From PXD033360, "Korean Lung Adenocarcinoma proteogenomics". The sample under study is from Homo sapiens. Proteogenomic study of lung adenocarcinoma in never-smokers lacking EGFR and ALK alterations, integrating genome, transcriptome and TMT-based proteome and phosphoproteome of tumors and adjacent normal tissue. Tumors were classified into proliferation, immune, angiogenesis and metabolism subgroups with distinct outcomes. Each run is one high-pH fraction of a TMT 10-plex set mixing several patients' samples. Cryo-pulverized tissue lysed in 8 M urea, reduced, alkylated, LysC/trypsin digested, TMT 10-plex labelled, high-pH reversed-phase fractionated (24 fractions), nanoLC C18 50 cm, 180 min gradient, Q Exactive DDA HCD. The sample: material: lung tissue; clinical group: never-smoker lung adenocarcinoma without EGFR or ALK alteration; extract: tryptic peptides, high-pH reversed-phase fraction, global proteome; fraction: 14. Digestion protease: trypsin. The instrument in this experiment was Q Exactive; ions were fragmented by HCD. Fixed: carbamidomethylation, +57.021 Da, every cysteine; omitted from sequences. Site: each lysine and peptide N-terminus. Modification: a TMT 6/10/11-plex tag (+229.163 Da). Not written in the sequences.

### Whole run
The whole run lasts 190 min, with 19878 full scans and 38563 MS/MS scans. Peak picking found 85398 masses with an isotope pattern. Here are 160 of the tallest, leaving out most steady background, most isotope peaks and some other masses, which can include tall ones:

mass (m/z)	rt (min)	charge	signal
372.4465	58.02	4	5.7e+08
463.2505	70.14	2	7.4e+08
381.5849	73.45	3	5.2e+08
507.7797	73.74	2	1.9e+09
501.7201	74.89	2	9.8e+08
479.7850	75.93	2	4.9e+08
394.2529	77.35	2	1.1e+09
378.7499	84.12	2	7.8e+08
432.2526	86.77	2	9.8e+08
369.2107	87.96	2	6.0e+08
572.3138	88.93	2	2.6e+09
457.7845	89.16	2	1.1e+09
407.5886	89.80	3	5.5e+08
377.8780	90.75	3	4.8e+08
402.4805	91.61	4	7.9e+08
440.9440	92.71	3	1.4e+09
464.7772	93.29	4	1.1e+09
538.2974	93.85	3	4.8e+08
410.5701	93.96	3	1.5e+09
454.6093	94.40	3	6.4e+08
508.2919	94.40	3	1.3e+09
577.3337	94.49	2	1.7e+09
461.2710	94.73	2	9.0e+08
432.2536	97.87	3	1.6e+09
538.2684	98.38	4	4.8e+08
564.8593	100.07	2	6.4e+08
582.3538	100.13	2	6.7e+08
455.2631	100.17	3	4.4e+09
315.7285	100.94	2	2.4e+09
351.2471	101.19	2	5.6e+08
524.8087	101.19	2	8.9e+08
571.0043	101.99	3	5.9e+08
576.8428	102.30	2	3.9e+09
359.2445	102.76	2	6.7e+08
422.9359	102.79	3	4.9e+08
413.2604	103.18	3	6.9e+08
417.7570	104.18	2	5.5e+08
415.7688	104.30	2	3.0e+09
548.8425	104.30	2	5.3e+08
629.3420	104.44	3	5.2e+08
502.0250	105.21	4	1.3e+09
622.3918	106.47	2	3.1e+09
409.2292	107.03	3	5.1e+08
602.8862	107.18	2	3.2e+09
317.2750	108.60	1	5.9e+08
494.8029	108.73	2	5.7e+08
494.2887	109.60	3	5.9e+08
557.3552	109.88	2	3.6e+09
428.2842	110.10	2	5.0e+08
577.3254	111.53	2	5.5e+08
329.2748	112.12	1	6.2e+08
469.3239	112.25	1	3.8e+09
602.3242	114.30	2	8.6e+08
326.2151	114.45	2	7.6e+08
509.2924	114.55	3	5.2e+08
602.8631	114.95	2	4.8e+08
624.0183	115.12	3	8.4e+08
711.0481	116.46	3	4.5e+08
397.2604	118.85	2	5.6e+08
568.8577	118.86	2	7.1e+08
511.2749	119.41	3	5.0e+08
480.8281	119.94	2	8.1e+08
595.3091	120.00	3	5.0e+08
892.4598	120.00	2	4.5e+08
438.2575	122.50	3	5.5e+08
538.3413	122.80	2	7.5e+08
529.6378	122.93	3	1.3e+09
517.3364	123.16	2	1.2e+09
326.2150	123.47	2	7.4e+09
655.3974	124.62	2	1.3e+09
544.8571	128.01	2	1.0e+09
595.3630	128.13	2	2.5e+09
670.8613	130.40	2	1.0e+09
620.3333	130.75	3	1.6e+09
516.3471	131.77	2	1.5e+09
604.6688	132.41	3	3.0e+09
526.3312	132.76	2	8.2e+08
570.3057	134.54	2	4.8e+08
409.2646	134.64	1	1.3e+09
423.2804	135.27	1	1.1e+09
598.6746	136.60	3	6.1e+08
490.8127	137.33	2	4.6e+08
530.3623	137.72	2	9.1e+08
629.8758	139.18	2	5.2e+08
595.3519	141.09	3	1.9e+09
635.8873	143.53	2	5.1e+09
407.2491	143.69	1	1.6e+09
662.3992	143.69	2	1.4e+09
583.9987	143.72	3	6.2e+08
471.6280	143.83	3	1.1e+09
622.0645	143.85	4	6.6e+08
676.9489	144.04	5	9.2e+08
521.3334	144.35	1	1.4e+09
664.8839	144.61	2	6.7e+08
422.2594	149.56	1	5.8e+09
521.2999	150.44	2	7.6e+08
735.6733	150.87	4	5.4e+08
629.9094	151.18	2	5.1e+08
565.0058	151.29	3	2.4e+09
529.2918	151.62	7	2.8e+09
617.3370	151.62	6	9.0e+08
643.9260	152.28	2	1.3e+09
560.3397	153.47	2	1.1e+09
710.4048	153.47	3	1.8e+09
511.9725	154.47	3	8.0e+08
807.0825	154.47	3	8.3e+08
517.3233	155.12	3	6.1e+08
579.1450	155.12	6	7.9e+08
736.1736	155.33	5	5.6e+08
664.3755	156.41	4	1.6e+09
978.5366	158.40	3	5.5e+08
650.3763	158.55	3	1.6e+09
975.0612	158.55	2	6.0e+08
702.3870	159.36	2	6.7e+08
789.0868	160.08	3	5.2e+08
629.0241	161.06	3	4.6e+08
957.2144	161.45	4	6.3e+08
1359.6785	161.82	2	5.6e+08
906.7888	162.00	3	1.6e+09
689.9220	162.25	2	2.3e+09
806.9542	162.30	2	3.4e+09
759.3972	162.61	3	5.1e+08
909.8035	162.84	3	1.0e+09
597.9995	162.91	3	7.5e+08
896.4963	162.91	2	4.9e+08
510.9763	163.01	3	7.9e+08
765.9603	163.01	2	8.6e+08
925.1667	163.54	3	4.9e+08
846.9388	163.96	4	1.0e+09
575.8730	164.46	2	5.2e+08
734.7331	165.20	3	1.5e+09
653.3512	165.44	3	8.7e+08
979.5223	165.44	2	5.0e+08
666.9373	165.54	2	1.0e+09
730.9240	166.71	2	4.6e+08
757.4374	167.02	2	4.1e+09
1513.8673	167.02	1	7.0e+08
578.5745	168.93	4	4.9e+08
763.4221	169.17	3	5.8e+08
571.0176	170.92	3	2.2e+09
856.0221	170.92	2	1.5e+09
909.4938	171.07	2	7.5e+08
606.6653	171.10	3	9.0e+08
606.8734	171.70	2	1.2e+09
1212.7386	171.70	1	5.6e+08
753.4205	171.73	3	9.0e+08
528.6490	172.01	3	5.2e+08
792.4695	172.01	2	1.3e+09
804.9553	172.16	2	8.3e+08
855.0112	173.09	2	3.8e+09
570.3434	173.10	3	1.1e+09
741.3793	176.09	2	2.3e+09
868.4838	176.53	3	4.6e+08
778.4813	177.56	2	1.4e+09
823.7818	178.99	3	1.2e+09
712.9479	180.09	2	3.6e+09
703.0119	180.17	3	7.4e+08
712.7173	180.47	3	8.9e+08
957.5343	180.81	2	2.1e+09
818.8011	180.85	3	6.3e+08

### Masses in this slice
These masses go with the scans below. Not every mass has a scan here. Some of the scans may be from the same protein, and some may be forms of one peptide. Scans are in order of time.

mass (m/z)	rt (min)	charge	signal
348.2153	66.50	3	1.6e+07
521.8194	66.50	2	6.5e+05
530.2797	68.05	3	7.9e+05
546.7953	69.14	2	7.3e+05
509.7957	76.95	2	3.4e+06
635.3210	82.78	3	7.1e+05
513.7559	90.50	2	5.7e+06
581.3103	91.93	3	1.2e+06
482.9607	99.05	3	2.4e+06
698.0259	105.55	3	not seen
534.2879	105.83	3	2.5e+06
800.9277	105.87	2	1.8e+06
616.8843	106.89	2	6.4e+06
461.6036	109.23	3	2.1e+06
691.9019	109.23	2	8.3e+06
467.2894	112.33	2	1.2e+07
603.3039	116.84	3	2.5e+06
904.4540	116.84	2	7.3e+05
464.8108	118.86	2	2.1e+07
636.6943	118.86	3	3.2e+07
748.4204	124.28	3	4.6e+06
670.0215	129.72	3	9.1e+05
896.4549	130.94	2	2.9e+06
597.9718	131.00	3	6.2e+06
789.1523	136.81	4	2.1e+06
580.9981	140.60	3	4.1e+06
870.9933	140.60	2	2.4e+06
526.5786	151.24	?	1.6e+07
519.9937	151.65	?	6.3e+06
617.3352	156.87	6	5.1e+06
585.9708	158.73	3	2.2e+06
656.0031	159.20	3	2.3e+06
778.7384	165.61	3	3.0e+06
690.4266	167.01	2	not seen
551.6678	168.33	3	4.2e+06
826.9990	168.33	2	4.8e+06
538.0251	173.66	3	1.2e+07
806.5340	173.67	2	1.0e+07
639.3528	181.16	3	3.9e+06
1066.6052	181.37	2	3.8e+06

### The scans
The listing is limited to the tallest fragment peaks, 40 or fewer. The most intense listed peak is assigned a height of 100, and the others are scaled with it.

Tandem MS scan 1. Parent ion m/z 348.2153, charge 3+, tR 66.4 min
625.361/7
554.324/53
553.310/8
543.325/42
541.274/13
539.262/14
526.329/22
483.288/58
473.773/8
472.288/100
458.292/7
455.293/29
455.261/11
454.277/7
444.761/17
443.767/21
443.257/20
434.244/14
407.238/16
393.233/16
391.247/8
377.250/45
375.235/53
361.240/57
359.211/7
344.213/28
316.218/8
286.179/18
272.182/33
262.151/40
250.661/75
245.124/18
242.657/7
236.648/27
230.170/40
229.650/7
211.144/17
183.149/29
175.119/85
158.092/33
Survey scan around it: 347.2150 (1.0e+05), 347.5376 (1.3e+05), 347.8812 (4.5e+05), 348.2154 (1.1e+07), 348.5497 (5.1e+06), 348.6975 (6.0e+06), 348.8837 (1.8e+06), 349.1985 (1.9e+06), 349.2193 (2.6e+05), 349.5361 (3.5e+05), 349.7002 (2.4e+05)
Sequence: GGRAPLSR
Certainty: firm
Next best: none found
From: RNA binding motif protein, X-linked-like-1 (RBMXL1, Q96E39) (or a close relative)
Fragment matches:
  158.092 y1-NH3
  175.119 y1
  183.149 internal PL-CO
  211.144 internal PL
  230.170 cleaved tag
  236.648 y4++
  245.124 y2-NH3
  250.661 b3++
  262.151 y2
  286.179 b4++
  316.218 a2
  344.213 b2
  375.235 y3
  391.247 b6++
  454.277 y4-H2O
  455.261 y4-NH3
  472.288 y4
  483.288 b3-NH3
  543.325 y5
  554.324 b4-NH3

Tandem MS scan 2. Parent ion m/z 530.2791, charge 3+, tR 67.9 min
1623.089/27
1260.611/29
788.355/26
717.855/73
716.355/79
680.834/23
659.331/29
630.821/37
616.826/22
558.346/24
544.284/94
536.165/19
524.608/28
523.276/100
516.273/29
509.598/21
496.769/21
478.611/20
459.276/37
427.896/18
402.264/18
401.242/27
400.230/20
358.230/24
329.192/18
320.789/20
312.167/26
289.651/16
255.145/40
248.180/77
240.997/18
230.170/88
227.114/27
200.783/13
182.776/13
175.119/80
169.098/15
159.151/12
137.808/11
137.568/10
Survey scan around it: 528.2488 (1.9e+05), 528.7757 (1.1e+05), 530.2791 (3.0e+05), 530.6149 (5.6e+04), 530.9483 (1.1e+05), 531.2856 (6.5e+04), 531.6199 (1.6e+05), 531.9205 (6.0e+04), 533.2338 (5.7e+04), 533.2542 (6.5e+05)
Sequence: QTVSREDGSAGPR
Certainty: firm
Next best: none found
From: Z-DNA-binding protein 1 (ZBP1, Q9H171)
Fragment matches:
  175.119 y1
  230.170 cleaved tag
  255.145 y2-NH3
  312.167 y3-NH3
  329.192 y3
  358.230 b1
  400.230 y4
  401.242 b5++
  459.276 b2
  523.276 b7++
  524.608 precursor-NH3+++
  544.284 y6
  558.346 b3
  630.821 b10++
  659.331 b11++
  788.355 y8

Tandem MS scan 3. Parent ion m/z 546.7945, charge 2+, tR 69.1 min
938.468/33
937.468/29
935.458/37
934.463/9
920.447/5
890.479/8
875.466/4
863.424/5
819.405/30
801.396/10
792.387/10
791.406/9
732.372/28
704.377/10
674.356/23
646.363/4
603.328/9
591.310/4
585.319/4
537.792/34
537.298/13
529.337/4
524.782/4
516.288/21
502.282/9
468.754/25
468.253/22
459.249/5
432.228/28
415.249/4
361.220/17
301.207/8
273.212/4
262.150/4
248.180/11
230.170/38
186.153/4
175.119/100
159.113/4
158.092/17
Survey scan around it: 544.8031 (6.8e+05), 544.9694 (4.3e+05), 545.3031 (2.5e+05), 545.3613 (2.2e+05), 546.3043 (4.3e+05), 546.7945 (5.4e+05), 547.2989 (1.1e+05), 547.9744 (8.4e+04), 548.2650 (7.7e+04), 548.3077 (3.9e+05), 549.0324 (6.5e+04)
Sequence: ANSTESVR
Certainty: firm
Next best: none found
From: Neogenin (NEO1, Q92859)
Fragment matches:
  158.092 y1-NH3
  175.119 y1
  230.170 cleaved tag
  273.212 a1
  301.207 b1
  361.220 y3
  415.249 b2
  502.282 b3
  537.792 precursor-H2O++
  585.319 b4-H2O
  591.310 y5
  603.328 b4
  704.377 a5
  732.372 b5
  791.406 a6
  792.387 y7
  801.396 b6-H2O
  819.405 b6

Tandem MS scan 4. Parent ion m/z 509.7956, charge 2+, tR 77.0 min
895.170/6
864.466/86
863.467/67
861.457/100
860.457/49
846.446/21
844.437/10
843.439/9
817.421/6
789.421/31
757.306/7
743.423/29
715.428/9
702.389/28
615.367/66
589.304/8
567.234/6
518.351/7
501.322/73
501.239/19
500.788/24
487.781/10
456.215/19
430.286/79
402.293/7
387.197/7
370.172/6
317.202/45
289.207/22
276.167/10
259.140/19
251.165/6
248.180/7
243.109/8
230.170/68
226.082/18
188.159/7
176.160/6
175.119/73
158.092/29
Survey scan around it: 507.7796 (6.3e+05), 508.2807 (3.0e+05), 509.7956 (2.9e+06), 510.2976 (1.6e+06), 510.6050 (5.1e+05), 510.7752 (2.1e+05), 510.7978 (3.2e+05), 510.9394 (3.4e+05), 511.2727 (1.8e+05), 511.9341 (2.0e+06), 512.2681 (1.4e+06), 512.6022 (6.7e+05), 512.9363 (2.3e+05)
Sequence: SLANQTR
Certainty: firm
Next best: none found
From: Palmitoyltransferase ZDHHC5 (ZDHHC5, Q9C0B5)
Fragment matches:
  158.092 y1-NH3
  175.119 y1
  230.170 cleaved tag
  243.109 internal NQ
  259.140 y2-NH3
  276.167 y2
  289.207 a1
  317.202 b1
  387.197 y3-NH3
  402.293 a2
  430.286 b2
  500.788 precursor-H2O++
  501.239 y4-NH3
  501.322 b3
  589.304 y5
  615.367 b4
  702.389 y6
  715.428 a5
  743.423 b5

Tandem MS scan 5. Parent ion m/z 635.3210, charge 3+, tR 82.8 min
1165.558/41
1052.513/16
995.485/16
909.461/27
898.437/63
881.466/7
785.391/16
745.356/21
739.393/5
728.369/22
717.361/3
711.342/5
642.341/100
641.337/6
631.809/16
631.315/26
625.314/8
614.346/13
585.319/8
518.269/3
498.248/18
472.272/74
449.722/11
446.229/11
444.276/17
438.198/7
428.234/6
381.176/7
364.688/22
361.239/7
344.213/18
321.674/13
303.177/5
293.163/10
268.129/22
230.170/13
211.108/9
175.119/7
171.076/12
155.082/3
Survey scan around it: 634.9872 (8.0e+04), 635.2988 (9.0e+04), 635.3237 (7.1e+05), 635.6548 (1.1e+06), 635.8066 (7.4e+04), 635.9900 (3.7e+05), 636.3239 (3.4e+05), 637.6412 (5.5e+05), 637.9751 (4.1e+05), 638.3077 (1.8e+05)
Sequence: NQP[Oxidation]GPP[Oxidation]GPP[Oxidation]GPP[Oxidation]GSAGAR
Certainty: good
Next best: none found
From: Collagen alpha-1(XII) chain (COL12A1, Q99715)
Fragment matches:
  155.082 internal GP
  171.076 internal P[Oxidation]G
  175.119 y1
  211.108 internal PP[Oxidation]
  230.170 cleaved tag
  268.129 internal P[Oxidation]GP
  303.177 y3
  344.213 b1
  364.688 y8++
  381.176 internal P[Oxidation]GPP[Oxidation]
  438.198 internal P[Oxidation]GPP[Oxidation]G
  444.276 a2
  449.722 y10++
  472.272 b2
  498.248 y11++
  518.269 y6
  585.319 b3
  614.346 a4
  625.314 b4-NH3
  631.315 y7
  631.809 y14++
  642.341 b4
  711.342 y8-NH3
  728.369 y8
  739.393 b5
  785.391 y9
  881.466 a7
  898.437 y10
  909.461 b7
  995.485 y11
  1052.513 y12
  1165.558 y13

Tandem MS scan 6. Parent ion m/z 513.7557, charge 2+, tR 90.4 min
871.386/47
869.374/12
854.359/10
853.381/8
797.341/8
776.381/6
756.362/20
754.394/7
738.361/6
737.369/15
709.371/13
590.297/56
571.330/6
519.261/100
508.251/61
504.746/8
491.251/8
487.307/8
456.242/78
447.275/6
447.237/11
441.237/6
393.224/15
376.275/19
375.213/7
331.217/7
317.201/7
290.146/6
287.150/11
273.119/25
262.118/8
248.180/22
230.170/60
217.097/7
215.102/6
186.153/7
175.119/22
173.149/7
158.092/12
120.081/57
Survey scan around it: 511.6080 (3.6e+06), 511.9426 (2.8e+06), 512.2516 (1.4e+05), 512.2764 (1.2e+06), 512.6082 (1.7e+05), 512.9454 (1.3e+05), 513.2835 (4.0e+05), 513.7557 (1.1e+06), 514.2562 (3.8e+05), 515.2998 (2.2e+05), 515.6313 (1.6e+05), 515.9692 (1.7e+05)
Sequence: SSDAFRD
Certainty: good
Next best: none found
From: Collagen alpha-1(XII) chain (COL12A1, Q99715)
Fragment matches:
  120.081 imm F
  230.170 cleaved tag
  273.119 y2-NH3
  290.146 y2
  317.201 b1
  375.213 internal AFR
  447.237 b6++
  504.746 precursor-H2O++
  508.251 y4
  519.261 b3
  590.297 b4
  709.371 a5
  737.369 b5

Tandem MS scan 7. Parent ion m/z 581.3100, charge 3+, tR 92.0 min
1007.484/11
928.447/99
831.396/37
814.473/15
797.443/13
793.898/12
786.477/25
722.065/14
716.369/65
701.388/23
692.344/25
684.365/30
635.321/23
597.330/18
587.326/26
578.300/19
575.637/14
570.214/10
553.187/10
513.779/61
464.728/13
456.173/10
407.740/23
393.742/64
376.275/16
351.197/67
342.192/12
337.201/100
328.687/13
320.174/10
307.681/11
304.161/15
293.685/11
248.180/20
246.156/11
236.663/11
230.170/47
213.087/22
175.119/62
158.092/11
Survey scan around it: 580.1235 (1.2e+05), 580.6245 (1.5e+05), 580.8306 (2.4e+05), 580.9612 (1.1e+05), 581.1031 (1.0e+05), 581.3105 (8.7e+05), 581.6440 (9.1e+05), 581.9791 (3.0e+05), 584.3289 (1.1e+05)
Sequence: RNNSLPDENNIAR
Certainty: firm
Next best: none found
From: Ecotropic viral integration site 5 protein homolog (EVI5, O60447)
Fragment matches:
  158.092 y1-NH3
  175.119 y1
  213.087 internal PD
  230.170 cleaved tag
  246.156 y2
  307.681 b3++
  342.192 b4-H2O++
  351.197 b4++
  407.740 b5++
  456.173 internal PDEN
  464.728 y8++
  513.779 b7++
  570.214 internal PDENN
  575.637 precursor-NH3+++
  578.300 b8++
  587.326 y5
  597.330 b3-NH3
  635.321 b9++
  684.365 b4-NH3
  692.344 b10++
  701.388 b4
  716.369 y6
  786.477 a5
  797.443 b5-NH3
  814.473 b5
  831.396 y7
  928.447 y8

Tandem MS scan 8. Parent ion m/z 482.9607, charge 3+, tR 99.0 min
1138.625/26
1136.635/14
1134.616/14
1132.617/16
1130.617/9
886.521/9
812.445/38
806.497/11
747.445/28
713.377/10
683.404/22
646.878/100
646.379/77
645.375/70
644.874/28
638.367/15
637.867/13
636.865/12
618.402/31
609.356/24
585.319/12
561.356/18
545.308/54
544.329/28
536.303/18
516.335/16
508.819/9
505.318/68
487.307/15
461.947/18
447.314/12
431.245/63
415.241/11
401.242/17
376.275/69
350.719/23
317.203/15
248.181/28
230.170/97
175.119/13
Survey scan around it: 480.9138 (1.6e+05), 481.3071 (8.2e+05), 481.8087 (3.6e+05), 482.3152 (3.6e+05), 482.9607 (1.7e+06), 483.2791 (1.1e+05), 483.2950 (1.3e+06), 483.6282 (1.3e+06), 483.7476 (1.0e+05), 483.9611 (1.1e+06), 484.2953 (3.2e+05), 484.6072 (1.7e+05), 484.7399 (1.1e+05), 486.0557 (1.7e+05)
Sequence: SNIREIEK
Certainty: firm
Next best: none found
From: Syntaxin-17 (STX17, P56962)
Fragment matches:
  230.170 cleaved tag
  317.203 b1
  350.719 b4++
  376.275 y1
  415.241 b5++
  431.245 b2
  487.307 y2-H2O
  505.318 y2
  508.819 y6++
  516.335 a3
  536.303 b7++
  544.329 b3
  618.402 y3
  683.404 b4-NH3
  747.445 y4
  812.445 b5-NH3
  886.521 y5-NH3

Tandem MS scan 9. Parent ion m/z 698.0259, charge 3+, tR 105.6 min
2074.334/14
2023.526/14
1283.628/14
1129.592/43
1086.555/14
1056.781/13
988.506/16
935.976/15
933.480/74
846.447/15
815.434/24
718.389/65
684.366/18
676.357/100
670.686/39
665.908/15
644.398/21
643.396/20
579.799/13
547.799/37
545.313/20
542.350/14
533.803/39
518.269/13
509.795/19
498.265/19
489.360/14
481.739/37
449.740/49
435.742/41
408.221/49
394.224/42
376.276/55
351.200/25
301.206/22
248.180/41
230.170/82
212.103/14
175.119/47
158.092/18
Sequence: RWENM[Oxidation]PVSQSLQTNR selected as M+1
Certainty: firm
Next best: none found
From: Vacuolar protein-sorting-associated protein 36 (VPS36, Q86VN1)
Fragment matches:
  158.092 y1-NH3
  175.119 y1
  230.170 cleaved tag
  351.200 b3++
  408.221 b4++
  481.739 b5++
  518.269 y4
  579.799 b7++
  676.357 precursor-CH4SO+++
  684.366 b3-NH3
  718.389 y6
  815.434 b4
  846.447 y7
  933.480 y8
  1129.592 y10

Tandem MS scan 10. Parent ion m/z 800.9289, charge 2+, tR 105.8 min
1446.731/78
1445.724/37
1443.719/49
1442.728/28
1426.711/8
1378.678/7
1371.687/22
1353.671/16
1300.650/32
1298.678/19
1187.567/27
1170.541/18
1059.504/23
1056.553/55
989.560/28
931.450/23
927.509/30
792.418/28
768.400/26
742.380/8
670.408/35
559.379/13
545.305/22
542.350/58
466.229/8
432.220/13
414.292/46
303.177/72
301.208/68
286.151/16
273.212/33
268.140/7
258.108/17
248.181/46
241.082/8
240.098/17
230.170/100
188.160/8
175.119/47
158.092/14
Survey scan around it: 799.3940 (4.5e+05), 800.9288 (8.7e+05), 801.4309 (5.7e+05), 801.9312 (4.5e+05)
Sequence: ALQQEQEIEQR
Certainty: firm
Next best: none found
From: Transcriptional repressor p66-alpha (GATAD2A, Q86YP4) (or a close relative)
Fragment matches:
  158.092 y1-NH3
  175.119 y1
  230.170 cleaved tag
  240.098 internal QE-H2O
  258.108 internal QE
  273.212 a1
  286.151 y2-NH3
  301.208 b1
  303.177 y2
  414.292 b2
  432.220 y3
  466.229 y7++
  542.350 b3
  545.305 y4
  670.408 b4
  792.418 precursor-NH3++
  927.509 b6
  931.450 y7
  1056.553 b7
  1059.504 y8
  1170.541 y9-NH3
  1187.567 y9
  1298.678 b9
  1300.650 y10

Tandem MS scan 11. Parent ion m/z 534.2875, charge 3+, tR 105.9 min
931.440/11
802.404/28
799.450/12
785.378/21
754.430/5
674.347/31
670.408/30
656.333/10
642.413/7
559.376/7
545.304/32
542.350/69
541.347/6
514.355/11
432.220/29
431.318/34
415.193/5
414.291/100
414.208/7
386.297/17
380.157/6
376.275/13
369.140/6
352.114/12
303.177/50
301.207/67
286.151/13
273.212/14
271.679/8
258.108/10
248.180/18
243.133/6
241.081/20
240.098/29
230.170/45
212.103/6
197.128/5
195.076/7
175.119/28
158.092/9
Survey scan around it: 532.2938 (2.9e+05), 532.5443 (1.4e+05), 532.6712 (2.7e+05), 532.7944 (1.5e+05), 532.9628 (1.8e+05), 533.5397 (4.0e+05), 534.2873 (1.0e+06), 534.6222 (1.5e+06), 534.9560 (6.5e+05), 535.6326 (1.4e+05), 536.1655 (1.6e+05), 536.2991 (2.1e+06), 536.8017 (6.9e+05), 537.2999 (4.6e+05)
The same neutral mass as scan 10, at another charge and at about the same time. The peaks in common include that scan's b2, b3, b4, y1, y2, y3, y4 and y7.
Sequence: ALQQEQEIEQR
Certainty: firm
Next best: none found
From: Transcriptional repressor p66-alpha (GATAD2A, Q86YP4) (or a close relative)
Fragment matches:
  158.092 y1-NH3
  175.119 y1
  230.170 cleaved tag
  240.098 internal QE-H2O
  243.133 internal EI
  258.108 internal QE
  273.212 a1
  286.151 y2-NH3
  301.207 b1
  303.177 y2
  386.297 a2
  414.208 y3-H2O
  414.291 b2
  415.193 y3-NH3
  432.220 y3
  514.355 a3
  542.350 b3
  545.304 y4
  642.413 a4
  656.333 y5-H2O
  670.408 b4
  674.347 y5
  785.378 y6-NH3
  799.450 b5
  802.404 y6
  931.440 y7

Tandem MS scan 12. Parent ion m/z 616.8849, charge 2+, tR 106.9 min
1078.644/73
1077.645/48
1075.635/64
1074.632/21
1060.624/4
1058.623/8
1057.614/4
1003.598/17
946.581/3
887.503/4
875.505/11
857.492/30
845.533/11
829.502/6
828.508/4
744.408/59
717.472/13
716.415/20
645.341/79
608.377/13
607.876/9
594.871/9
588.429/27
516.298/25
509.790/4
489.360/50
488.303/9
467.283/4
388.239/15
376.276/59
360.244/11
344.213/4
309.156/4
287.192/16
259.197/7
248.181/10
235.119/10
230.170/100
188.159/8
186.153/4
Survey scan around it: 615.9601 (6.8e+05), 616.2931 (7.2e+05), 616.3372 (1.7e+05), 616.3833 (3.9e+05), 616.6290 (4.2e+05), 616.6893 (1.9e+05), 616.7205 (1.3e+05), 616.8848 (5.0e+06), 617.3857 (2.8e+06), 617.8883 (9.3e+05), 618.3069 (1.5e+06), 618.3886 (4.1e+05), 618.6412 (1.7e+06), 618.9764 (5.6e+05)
Sequence: GTQEVLK
Certainty: firm
Next best: none found
From: Leucine-rich repeat-containing protein 40 (LRRC40, Q9H9A6)
Fragment matches:
  230.170 cleaved tag
  259.197 a1
  287.192 b1
  360.244 a2
  376.276 y1
  388.239 b2
  488.303 a3
  489.360 y2
  516.298 b3
  588.429 y3
  607.876 precursor-H2O++
  608.377 precursor-NH3++
  645.341 b4
  716.415 a5
  717.472 y4
  744.408 b5
  828.508 y5-NH3
  829.502 a6
  845.533 y5
  857.492 b6
  946.581 y6

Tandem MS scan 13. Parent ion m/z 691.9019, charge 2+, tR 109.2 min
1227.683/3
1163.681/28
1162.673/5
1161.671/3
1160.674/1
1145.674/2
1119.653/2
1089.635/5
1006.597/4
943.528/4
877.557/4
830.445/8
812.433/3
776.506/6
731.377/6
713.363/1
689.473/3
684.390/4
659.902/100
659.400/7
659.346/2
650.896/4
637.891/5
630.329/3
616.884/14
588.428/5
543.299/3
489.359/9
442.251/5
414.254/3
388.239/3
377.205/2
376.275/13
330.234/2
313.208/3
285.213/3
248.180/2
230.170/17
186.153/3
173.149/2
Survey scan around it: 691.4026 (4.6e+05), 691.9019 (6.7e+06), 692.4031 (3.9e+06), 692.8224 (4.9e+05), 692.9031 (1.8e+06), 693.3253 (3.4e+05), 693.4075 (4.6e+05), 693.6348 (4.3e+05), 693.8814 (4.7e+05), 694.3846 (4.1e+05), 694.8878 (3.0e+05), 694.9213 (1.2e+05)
Sequence: M[Oxidation]ETSTVLK
Certainty: good
Next best: none found
From: Collagen alpha-1(XII) chain (COL12A1, Q99715)
Fragment matches:
  230.170 cleaved tag
  376.275 y1
  377.205 b1
  442.251 b2-CH4SO
  489.359 y2
  543.299 b3-CH4SO
  588.428 y3
  630.329 b4-CH4SO
  659.902 precursor-CH4SO++
  689.473 y4
  731.377 b5-CH4SO
  776.506 y5
  830.445 b6-CH4SO
  877.557 y6
  943.528 b7-CH4SO
  1006.597 y7

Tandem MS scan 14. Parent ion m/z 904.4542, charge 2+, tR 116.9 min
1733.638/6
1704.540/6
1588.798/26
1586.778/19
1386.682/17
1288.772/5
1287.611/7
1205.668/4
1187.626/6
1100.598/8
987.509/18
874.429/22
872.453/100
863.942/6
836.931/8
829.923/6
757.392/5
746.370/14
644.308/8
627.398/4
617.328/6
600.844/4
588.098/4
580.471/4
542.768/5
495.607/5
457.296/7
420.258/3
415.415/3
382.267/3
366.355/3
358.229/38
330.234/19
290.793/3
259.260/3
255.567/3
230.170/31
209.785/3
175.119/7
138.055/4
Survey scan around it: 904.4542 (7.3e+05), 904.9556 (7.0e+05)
Sequence: QVCEQLISGQM[Oxidation]NR
Certainty: firm
Next best: none found
From: Collagen alpha-1(XII) chain (COL12A1, Q99715)
Fragment matches:
  175.119 y1
  230.170 cleaved tag
  330.234 a1
  358.229 b1
  457.296 b2
  617.328 b3
  644.308 y6-CH4SO
  746.370 b4
  757.392 y7-CH4SO
  872.453 precursor-CH4SO++
  874.429 b5
  987.509 b6
  1100.598 b7
  1187.626 b8
  1287.611 y11-CH4SO
  1386.682 y12-CH4SO

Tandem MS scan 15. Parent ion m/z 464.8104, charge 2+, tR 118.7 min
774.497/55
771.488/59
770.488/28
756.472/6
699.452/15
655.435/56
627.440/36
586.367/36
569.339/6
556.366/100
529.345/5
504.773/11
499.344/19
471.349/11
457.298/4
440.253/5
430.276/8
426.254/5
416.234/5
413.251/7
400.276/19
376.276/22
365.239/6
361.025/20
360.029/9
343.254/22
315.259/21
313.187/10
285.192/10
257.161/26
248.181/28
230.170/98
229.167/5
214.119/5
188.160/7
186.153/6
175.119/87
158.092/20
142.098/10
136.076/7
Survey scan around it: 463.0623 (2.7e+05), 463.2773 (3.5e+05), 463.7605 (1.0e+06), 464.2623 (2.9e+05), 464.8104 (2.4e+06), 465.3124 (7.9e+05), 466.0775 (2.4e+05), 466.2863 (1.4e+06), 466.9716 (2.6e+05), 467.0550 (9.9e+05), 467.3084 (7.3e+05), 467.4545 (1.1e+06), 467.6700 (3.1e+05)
Sequence: IGVGVVR
Certainty: firm
Next best: none found
From: tRNA N6-adenosine threonylcarbamoyltransferase (OSGEP, Q9NPF4)
Fragment matches:
  158.092 y1-NH3
  175.119 y1
  214.119 internal GVG
  230.170 cleaved tag
  257.161 y2-NH3
  313.187 internal GVGV
  315.259 a1
  343.254 b1
  400.276 b2
  413.251 y4-NH3
  430.276 y4
  471.349 a3
  499.344 b3
  529.345 y5
  556.366 b4
  569.339 y6-NH3
  586.367 y6
  627.440 a5
  655.435 b5

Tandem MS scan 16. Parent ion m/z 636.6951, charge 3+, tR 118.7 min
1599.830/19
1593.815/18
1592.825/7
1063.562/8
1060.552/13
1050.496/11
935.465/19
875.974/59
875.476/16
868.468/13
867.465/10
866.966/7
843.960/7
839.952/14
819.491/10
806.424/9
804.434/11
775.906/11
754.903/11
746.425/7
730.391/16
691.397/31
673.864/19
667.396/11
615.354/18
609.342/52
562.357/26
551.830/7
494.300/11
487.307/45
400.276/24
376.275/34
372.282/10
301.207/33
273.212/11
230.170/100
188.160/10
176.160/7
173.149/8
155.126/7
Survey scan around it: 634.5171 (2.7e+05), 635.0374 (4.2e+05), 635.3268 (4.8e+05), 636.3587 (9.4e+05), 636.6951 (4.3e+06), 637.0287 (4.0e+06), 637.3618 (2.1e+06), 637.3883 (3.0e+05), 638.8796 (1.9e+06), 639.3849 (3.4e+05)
Sequence: AVTKDEDEWK
Certainty: firm
Next best: none found
From: Protein CDV3 homolog (CDV3, Q9UKY7)
Fragment matches:
  230.170 cleaved tag
  273.212 a1
  301.207 b1
  372.282 a2
  376.275 y1
  400.276 b2
  487.307 b5++
  551.830 b6++
  562.357 y2
  609.342 b7++
  673.864 b8++
  691.397 y3
  754.903 y8++
  804.434 y9++
  806.424 y4
  935.465 y5
  1050.496 y6

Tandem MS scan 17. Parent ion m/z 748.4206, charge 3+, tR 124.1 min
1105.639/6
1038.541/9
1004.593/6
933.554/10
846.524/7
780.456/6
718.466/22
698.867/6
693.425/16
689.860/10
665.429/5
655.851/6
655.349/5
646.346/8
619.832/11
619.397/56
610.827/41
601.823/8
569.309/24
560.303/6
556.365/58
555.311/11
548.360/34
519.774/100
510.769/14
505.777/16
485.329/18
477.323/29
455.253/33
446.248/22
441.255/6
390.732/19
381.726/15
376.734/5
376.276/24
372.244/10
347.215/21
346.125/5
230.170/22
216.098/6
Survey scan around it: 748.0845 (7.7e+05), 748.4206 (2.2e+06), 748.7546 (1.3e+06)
Sequence: unknown

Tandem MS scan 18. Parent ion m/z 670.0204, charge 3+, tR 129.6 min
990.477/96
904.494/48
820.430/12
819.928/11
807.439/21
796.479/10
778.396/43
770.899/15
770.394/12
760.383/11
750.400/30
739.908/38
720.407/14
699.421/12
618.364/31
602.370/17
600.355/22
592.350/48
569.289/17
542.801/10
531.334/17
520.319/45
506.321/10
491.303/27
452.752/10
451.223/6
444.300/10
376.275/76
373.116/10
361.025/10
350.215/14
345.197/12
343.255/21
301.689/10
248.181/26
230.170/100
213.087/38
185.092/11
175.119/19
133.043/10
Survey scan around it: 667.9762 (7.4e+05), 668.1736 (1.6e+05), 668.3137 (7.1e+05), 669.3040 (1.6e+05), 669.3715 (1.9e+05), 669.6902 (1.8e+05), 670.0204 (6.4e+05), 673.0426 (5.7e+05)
Sequence: LTSSCPDLPSQTDK selected as M+1
Certainty: firm
Next best: none found
From: Syntaxin-17 (STX17, P56962)
Fragment matches:
  133.043 imm C(cam)
  185.092 internal PS
  213.087 internal PD
  230.170 cleaved tag
  343.255 b1
  373.116 internal CPD
  376.275 y1
  444.300 b2
  452.752 y6++
  491.303 y2
  531.334 b3
  592.350 y3
  600.355 b4-H2O
  618.364 b4
  720.407 y4
  750.400 a5
  760.383 b5-H2O
  778.396 b5
  807.439 y5
  904.494 y6
  990.477 b7

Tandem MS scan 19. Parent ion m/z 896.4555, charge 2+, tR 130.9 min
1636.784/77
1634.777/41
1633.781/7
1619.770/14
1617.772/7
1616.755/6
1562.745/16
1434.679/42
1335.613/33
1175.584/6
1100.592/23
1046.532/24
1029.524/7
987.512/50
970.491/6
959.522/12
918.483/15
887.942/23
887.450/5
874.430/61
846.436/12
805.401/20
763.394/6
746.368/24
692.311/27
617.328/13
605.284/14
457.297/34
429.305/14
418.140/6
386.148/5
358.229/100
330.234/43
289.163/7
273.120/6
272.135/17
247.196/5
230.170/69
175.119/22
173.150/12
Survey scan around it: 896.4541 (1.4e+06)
Compared with scan 14, the neutral mass is about 16.00 Da lighter. Shared peaks include that scan's b1, b2, b3, b4, b5, b6, b7 and y1.
Sequence: QVCEQLISGQMNR
Certainty: firm
Next best: none found
From: Collagen alpha-1(XII) chain (COL12A1, Q99715)
Fragment matches:
  175.119 y1
  230.170 cleaved tag
  272.135 y2-NH3
  273.120 internal SGQ
  289.163 y2
  330.234 a1
  358.229 b1
  418.140 internal CEQ
  429.305 a2
  457.297 b2
  605.284 y5
  617.328 b3
  692.311 y6
  746.368 b4
  805.401 y7
  846.436 a5
  874.430 b5
  887.450 precursor-H2O++
  887.942 precursor-NH3++
  918.483 y8
  959.522 a6
  970.491 b6-NH3
  987.512 b6
  1029.524 y9-NH3
  1046.532 y9
  1100.592 b7
  1175.584 y10
  1335.613 y11
  1434.679 y12

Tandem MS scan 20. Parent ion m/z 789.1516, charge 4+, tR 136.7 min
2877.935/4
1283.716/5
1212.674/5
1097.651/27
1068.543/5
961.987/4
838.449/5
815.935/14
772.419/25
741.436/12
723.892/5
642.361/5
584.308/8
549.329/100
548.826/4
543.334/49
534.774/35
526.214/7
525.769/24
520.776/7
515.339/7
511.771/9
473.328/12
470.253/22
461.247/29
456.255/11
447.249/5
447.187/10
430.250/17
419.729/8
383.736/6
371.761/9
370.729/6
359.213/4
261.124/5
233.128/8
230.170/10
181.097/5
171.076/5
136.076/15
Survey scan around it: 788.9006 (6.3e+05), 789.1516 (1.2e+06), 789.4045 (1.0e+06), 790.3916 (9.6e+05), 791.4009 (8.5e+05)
Sequence: EALPM[Oxidation]DTEVYESPYADPEEIRPK
Certainty: firm
Next best: none found
From: Tyrosine-protein kinase SYK (SYK, P43405)
Fragment matches:
  136.076 imm Y
  230.170 cleaved tag
  233.128 internal PY-CO
  261.124 internal PY
  359.213 b1
  371.761 y4++
  430.250 b2
  447.187 internal PYAD
  473.328 y2
  515.339 a3
  543.334 b3
  549.329 y7++
  642.361 y9++
  723.892 y10++
  772.419 y11++
  815.935 y12++
  838.449 b6-CH4SO
  961.987 y14++
  1068.543 b8-CH4SO
  1097.651 y7
  1212.674 y8
  1283.716 y9

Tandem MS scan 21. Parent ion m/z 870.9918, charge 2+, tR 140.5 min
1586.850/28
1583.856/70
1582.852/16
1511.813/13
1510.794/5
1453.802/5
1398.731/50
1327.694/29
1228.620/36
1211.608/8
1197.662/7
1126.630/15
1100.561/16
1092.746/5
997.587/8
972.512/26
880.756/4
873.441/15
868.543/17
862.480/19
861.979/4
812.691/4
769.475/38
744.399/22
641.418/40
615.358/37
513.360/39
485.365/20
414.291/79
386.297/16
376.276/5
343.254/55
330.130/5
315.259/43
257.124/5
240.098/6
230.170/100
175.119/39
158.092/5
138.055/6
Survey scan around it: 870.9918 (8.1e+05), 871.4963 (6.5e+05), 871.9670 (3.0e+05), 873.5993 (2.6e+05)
Sequence: LAVQQVEEAQQLR
Certainty: firm
Next best: none found
From: Golgi integral membrane protein 4 (GOLIM4, O00461)
Fragment matches:
  158.092 y1-NH3
  175.119 y1
  230.170 cleaved tag
  257.124 internal QQ
  315.259 a1
  330.130 internal EEA
  343.254 b1
  386.297 a2
  414.291 b2
  485.365 a3
  513.360 b3
  615.358 y5
  641.418 b4
  744.399 y6
  769.475 b5
  861.979 precursor-H2O++
  862.480 precursor-NH3++
  868.543 b6
  873.441 y7
  972.512 y8
  997.587 b7
  1100.561 y9
  1126.630 b8
  1197.662 b9
  1211.608 y10-NH3
  1228.620 y10
  1327.694 y11
  1398.731 y12

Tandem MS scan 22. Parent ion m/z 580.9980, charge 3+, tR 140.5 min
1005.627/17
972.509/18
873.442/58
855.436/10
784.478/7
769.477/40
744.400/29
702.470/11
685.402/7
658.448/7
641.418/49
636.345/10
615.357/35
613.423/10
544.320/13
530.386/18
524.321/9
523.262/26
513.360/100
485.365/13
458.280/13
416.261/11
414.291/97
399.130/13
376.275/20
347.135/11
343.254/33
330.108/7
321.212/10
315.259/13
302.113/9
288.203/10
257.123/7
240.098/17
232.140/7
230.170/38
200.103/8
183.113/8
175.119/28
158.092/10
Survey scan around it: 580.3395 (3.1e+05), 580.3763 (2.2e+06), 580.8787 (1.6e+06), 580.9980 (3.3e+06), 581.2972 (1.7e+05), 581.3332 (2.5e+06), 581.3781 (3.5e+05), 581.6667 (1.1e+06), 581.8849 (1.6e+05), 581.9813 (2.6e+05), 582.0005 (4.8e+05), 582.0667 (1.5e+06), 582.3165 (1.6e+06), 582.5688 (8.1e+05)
The same neutral mass as scan 21, in a different charge state and at about the same time. The peaks in common include scan 21's b3, b4, b5, y1, y5, y6, y7 and y8.
Sequence: LAVQQVEEAQQLR
Certainty: firm
Next best: none found
From: Golgi integral membrane protein 4 (GOLIM4, O00461)
Fragment matches:
  158.092 y1-NH3
  175.119 y1
  200.103 internal AQ
  230.170 cleaved tag
  257.123 internal QQ
  288.203 y2
  315.259 a1
  343.254 b1
  414.291 b2
  416.261 y3
  485.365 a3
  513.360 b3
  544.320 y4
  613.423 a4
  615.357 y5
  641.418 b4
  744.400 y6
  769.477 b5
  855.436 y7-H2O
  873.442 y7
  972.509 y8

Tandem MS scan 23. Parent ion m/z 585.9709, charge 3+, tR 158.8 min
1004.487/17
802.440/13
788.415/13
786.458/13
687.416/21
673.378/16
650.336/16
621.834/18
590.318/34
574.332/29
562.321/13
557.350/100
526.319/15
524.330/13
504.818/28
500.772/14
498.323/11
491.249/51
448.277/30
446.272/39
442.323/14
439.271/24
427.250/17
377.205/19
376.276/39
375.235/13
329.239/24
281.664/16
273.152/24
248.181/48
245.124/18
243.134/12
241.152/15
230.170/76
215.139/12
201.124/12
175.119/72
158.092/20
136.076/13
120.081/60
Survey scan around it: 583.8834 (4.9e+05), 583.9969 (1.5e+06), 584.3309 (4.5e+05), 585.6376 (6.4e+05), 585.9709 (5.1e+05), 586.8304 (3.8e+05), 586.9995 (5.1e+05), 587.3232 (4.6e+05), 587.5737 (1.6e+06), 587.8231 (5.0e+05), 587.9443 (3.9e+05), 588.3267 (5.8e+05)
Sequence: M[Oxidation]NVFDTDLQALSR selected as M+1
Certainty: firm
Next best: none found
From: Sarcoplasmic/endoplasmic reticulum calcium ATPase 3 (ATP2A3, Q93084)
Fragment matches:
  120.081 imm F
  158.092 y1-NH3
  175.119 y1
  230.170 cleaved tag
  245.124 y2-NH3
  375.235 y3
  377.205 b1
  427.250 b2-CH4SO
  446.272 y4
  491.249 b2
  526.319 b3-CH4SO
  562.321 a3
  574.332 y5
  590.318 b3
  687.416 y6
  788.415 b5-CH4SO
  802.440 y7
  1004.487 b7-CH4SO

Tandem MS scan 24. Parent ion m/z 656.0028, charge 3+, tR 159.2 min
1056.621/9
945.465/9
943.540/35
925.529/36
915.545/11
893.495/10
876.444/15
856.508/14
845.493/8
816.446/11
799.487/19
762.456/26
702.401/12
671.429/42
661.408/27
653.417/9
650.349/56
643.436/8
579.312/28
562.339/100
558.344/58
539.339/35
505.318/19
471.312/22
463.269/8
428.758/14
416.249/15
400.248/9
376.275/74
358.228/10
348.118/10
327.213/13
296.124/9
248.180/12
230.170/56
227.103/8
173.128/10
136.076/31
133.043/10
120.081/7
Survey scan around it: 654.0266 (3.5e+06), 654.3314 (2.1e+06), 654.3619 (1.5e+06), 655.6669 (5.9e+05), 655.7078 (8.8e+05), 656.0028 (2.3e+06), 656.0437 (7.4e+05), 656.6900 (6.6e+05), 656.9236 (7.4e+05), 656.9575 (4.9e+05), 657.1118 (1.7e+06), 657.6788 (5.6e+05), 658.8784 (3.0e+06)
Sequence: WYAPECINYYK selected as M+1
Certainty: firm
Next best: none found
From: Tyrosine-protein kinase SYK (SYK, P43405)
Fragment matches:
  133.043 imm C(cam)
  136.076 imm Y
  230.170 cleaved tag
  376.275 y1
  416.249 b1
  539.339 y2
  579.312 b2
  650.349 b3
  702.401 y3
  816.446 y4
  876.444 b5

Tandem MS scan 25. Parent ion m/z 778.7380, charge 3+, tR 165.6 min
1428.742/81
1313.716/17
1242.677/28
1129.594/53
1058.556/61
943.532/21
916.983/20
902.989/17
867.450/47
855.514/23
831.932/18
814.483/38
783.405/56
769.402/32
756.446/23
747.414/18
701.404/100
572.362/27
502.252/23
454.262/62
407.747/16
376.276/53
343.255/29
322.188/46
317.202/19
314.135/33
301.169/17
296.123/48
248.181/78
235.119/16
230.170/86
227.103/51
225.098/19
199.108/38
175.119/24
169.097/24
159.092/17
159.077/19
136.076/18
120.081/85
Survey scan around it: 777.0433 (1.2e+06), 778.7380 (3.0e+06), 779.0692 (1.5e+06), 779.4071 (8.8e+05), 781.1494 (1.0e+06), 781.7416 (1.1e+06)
Sequence: LGTAEIEDAIADHPAVPESAV
Certainty: firm
Next best: none found
From: Acetyl-coenzyme A synthetase 2-like, mitochondrial (ACSS1, Q9NUB1)
Fragment matches:
  159.077 internal GT
  169.097 internal PA
  199.108 internal PE-CO
  227.103 internal PE
  230.170 cleaved tag
  235.119 internal HP
  296.123 internal PES-H2O
  314.135 internal PES
  343.255 b1
  502.252 y5
  572.362 b4
  701.404 b5
  769.402 y8
  783.405 b13++
  814.483 b6
  831.932 b14++
  867.450 b15++
  916.983 b16++
  943.532 b7
  1058.556 b8
  1129.594 b9
  1242.677 b10
  1313.716 b11
  1428.742 b12

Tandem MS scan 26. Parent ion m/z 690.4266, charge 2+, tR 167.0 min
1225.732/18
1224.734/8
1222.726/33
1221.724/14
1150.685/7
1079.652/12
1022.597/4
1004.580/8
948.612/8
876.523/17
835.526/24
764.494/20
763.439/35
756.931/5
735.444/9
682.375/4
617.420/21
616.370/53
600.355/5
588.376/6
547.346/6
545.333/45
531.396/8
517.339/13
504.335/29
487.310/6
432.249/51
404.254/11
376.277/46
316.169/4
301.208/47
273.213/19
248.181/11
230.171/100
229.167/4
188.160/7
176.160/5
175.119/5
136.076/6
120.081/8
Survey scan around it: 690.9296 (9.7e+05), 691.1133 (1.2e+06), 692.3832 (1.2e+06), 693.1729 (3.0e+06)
Sequence: AMLAFLQK
Certainty: firm
Next best: none found
From: Platelet-activating factor acetylhydrolase 2, cytoplasmic (PAFAH2, Q99487)
Fragment matches:
  120.081 imm F
  230.171 cleaved tag
  273.213 a1
  301.208 b1
  316.169 internal MLA
  376.277 y1
  404.254 a2
  432.249 b2
  487.310 y2-NH3
  504.335 y2
  517.339 a3
  545.333 b3
  588.376 a4
  616.370 b4
  617.420 y3
  735.444 a5
  763.439 b5
  764.494 y4
  835.526 y5
  876.523 b6
  948.612 y6
  1004.580 b7
  1079.652 y7

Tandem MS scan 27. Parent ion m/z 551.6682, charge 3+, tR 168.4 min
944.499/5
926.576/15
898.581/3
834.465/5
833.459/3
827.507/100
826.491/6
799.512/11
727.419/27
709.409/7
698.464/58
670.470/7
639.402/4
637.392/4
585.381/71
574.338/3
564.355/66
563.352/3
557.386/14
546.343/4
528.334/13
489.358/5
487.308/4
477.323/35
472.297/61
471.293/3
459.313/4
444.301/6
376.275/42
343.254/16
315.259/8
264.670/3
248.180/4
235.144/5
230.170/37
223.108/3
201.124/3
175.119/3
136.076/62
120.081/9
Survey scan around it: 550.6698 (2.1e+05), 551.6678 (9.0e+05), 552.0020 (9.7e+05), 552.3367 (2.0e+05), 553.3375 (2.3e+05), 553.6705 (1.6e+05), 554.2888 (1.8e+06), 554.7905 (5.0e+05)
Sequence: LEILEVYSTK
Certainty: firm
Next best: none found
From: Sphingosine-1-phosphate lyase 1 (SGPL1, O95470)
Fragment matches:
  136.076 imm Y
  230.170 cleaved tag
  315.259 a1
  343.254 b1
  376.275 y1
  444.301 a2
  459.313 y2-H2O
  472.297 b2
  477.323 y2
  546.343 y3-H2O
  557.386 a3
  564.355 y3
  585.381 b3
  670.470 a4
  698.464 b4
  709.409 y4-H2O
  727.419 y4
  799.512 a5
  826.491 y5
  827.507 b5
  898.581 a6
  926.576 b6

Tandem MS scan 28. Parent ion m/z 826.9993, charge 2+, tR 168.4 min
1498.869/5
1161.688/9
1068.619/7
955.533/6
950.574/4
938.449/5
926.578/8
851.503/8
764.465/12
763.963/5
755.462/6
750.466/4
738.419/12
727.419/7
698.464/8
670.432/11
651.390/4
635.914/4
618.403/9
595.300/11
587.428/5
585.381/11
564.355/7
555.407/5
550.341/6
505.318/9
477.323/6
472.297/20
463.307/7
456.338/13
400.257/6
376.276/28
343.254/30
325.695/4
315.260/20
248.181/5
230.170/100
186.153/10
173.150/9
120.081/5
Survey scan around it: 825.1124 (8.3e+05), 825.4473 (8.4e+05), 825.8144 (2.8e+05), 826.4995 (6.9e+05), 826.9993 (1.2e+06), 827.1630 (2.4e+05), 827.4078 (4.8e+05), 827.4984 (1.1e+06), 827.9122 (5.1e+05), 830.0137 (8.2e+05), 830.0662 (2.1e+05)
The same neutral mass as scan 27, at another charge and at about the same time. Recurring here: scan 27's b2, b3, b4, b6, y1, y2, y3 and y4.
Sequence: LEILEVYSTK
Certainty: firm
Next best: none found
From: Sphingosine-1-phosphate lyase 1 (SGPL1, O95470)
Fragment matches:
  230.170 cleaved tag
  315.260 a1
  343.254 b1
  376.276 y1
  472.297 b2
  477.323 y2
  564.355 y3
  585.381 b3
  698.464 b4
  727.419 y4
  926.578 b6
  955.533 y6
  1068.619 y7

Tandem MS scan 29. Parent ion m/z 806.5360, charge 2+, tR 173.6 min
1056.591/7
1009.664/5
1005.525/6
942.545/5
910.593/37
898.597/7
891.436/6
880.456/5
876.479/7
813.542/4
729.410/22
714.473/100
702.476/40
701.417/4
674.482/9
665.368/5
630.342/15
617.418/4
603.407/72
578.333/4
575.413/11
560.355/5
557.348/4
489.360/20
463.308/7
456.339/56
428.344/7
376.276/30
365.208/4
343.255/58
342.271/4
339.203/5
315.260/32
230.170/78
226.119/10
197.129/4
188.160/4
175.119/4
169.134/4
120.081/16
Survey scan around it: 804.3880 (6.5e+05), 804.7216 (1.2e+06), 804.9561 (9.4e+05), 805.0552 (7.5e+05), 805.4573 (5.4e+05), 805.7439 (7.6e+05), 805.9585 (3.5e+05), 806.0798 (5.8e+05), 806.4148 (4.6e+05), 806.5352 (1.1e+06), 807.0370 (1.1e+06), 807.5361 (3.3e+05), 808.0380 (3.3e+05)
Sequence: IIFVPVPQLK
Certainty: firm
Next best: none found
From: Small ribosomal subunit protein eS7 (RPS7, P62081)
Fragment matches:
  120.081 imm F
  169.134 internal VP-CO
  197.129 internal VP
  226.119 internal PQ
  230.170 cleaved tag
  315.260 a1
  339.203 internal PQL
  343.255 b1
  376.276 y1
  428.344 a2
  456.339 b2
  489.360 y2
  575.413 a3
  603.407 b3
  617.418 y3
  674.482 a4
  702.476 b4
  714.473 y4
  813.542 y5
  898.597 b6
  910.593 y6
  1009.664 y7

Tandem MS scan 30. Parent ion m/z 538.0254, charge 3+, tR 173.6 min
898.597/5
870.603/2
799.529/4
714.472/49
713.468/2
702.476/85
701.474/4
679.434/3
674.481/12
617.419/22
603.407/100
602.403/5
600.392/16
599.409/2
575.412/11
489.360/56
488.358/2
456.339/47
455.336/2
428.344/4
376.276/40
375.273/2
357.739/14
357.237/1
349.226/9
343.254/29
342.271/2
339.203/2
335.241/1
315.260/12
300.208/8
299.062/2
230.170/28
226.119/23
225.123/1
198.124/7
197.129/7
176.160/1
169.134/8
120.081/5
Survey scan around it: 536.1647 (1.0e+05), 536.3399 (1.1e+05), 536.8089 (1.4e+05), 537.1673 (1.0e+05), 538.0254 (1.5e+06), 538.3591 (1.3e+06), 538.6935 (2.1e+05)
The same neutral mass as scan 29, at another charge and at about the same time. The peaks in common include scan 29's b2, b3, b4, b6, y1, y2, y3 and y4.
Sequence: IIFVPVPQLK
Certainty: firm
Next best: none found
From: Small ribosomal subunit protein eS7 (RPS7, P62081)
Fragment matches:
  120.081 imm F
  169.134 internal VP-CO
  197.129 internal VP
  198.124 internal PQ-CO
  226.119 internal PQ
  230.170 cleaved tag
  315.260 a1
  339.203 internal PQL
  343.254 b1
  349.226 y4-NH3++
  357.739 y4++
  376.276 y1
  428.344 a2
  456.339 b2
  489.360 y2
  575.412 a3
  599.409 y3-H2O
  600.392 y3-NH3
  603.407 b3
  617.419 y3
  674.481 a4
  702.476 b4
  714.472 y4
  799.529 b5
  870.603 a6
  898.597 b6

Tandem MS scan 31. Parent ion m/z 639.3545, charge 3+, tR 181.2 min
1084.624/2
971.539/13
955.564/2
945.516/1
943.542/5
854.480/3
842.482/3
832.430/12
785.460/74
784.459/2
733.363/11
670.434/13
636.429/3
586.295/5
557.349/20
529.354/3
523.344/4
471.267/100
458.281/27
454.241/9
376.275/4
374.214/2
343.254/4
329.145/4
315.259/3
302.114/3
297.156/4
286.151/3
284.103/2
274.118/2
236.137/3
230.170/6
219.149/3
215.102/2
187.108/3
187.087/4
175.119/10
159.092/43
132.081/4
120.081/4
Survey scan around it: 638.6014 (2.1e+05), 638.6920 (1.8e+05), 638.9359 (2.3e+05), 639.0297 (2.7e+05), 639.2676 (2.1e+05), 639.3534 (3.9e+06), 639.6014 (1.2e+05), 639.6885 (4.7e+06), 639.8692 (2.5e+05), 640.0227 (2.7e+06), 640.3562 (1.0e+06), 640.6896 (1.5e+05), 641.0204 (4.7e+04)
Sequence: IDVIDWLVFDPAQR
Certainty: firm
Next best: none found
From: Nuclear pore complex protein Nup107 (NUP107, P57740)
Fragment matches:
  120.081 imm F
  159.092 imm W
  175.119 y1
  187.108 internal DV-CO
  215.102 internal DV
  230.170 cleaved tag
  236.137 y4++
  274.118 internal DW-CO
  286.151 y2-NH3
  297.156 internal PAQ
  302.114 internal DW
  315.259 a1
  343.254 b1
  374.214 y3
  454.241 y4-NH3
  458.281 b2
  471.267 y4
  529.354 a3
  557.349 b3
  586.295 y5
  670.434 b4
  733.363 y6
  785.460 b5
  832.430 y7
  943.542 a6
  945.516 y8
  971.539 b6
  1084.624 b7

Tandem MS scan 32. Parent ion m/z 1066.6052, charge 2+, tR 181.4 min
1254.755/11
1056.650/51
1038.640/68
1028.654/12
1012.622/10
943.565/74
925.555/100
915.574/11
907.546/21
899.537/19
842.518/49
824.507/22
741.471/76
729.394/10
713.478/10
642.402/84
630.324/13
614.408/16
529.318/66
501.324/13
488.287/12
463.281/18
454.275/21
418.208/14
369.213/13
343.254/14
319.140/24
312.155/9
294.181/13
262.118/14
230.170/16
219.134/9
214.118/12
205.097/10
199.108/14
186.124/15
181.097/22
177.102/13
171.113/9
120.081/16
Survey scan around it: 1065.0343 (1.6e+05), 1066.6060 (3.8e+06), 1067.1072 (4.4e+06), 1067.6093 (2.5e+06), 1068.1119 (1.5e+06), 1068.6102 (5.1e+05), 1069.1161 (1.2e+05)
Sequence: LGEIVTTIPTIGFNVETV
Certainty: firm
Next best: none found
From: ADP-ribosylation factor 1 (ARF1, P84077) (or a close relative)
Fragment matches:
  120.081 imm F
  171.113 internal IG
  177.102 internal GF-CO
  181.097 internal PT-H2O
  186.124 internal NV-CO
  199.108 internal PT
  205.097 internal GF
  214.118 internal NV
  219.134 y2
  230.170 cleaved tag
  262.118 internal FN
  319.140 internal GFN
  343.254 b1
  369.213 internal PTIG
  418.208 internal GFNV
  501.324 a3
  529.318 b3
  614.408 a4
  630.324 internal PTIGFN
  642.402 b4
  713.478 a5
  741.471 b5
  824.507 b6-H2O
  842.518 b6
  915.574 a7
  925.555 b7-H2O
  943.565 b7
  1028.654 a8
  1038.640 b8-H2O
  1056.650 b8
  1254.755 b10

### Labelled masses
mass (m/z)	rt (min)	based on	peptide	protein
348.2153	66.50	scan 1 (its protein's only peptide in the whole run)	GGRAPLSR	RBMXL1 (or a close relative) (rests on one peptide)
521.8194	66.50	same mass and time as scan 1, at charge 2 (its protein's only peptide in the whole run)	GGRAPLSR	RBMXL1 (or a close relative) (rests on one peptide)
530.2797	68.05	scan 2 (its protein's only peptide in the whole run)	QTVSREDGSAGPR	ZBP1 (rests on one peptide)
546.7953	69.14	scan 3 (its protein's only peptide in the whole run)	ANSTESVR	NEO1 (rests on one peptide)
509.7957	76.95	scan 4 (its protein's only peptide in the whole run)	SLANQTR	ZDHHC5 (rests on one peptide)
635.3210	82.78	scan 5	NQP[Oxidation]GPP[Oxidation]GPP[Oxidation]GPP[Oxidation]GSAGAR	COL12A1
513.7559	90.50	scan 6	SSDAFRD	COL12A1
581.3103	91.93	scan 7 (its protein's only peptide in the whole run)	RNNSLPDENNIAR	EVI5 (rests on one peptide)
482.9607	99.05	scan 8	SNIREIEK	STX17
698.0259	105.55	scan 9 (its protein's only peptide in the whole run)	RWENM[Oxidation]PVSQSLQTNR selected as M+1	VPS36 (rests on one peptide)
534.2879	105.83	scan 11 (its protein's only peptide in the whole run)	ALQQEQEIEQR	GATAD2A (or a close relative) (rests on one peptide)
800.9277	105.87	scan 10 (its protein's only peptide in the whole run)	ALQQEQEIEQR	GATAD2A (or a close relative) (rests on one peptide)
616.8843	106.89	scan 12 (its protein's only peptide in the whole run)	GTQEVLK	LRRC40 (rests on one peptide)
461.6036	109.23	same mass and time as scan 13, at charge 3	M[Oxidation]ETSTVLK	COL12A1
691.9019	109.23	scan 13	M[Oxidation]ETSTVLK	COL12A1
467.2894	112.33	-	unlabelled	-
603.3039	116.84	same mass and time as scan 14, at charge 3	QVCEQLISGQM[Oxidation]NR	COL12A1
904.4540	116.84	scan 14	QVCEQLISGQM[Oxidation]NR	COL12A1
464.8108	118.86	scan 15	IGVGVVR	OSGEP
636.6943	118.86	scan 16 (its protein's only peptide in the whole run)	AVTKDEDEWK	CDV3 (rests on one peptide)
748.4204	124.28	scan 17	unlabelled	-
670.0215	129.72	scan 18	LTSSCPDLPSQTDK selected as M+1	STX17
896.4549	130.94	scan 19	QVCEQLISGQMNR	COL12A1
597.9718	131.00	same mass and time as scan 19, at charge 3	QVCEQLISGQMNR	COL12A1
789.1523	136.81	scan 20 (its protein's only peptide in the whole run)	EALPM[Oxidation]DTEVYESPYADPEEIRPK	SYK (rests on one peptide)
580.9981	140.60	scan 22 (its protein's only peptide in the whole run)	LAVQQVEEAQQLR	GOLIM4 (rests on one peptide)
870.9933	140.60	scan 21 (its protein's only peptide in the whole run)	LAVQQVEEAQQLR	GOLIM4 (rests on one peptide)
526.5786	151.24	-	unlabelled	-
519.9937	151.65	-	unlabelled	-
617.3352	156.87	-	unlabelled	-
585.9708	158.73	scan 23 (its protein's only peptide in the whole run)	M[Oxidation]NVFDTDLQALSR selected as M+1	ATP2A3 (rests on one peptide)
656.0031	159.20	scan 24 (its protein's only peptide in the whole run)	WYAPECINYYK selected as M+1	SYK (rests on one peptide)
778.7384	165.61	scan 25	LGTAEIEDAIADHPAVPESAV	ACSS1
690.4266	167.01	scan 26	AMLAFLQK	PAFAH2
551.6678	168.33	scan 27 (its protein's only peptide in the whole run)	LEILEVYSTK	SGPL1 (rests on one peptide)
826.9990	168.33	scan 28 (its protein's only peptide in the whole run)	LEILEVYSTK	SGPL1 (rests on one peptide)
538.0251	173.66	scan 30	IIFVPVPQLK	RPS7
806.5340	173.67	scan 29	IIFVPVPQLK	RPS7
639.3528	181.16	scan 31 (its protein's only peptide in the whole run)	IDVIDWLVFDPAQR	NUP107 (rests on one peptide)
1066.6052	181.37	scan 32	LGEIVTTIPTIGFNVETV	ARF1 (or a close relative)

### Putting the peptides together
- Scans 5, 6, 13, 14 and 19: 4 peptides of Collagen alpha-1(XII) chain (COL12A1, Q99715). These scans cover residues 553-559, 1435-1442, 2910-2922 and 2939-2956 of its 3063 residues.
- Scans 8 and 18: 2 peptides of Syntaxin-17 (STX17, P56962). These scans cover residues 67-74 and 286-299 of its 302 residues.
- Scans 20 and 24: 2 peptides of Tyrosine-protein kinase SYK (SYK, P43405). These scans cover residues 339-361 and 538-548 of its 635 residues.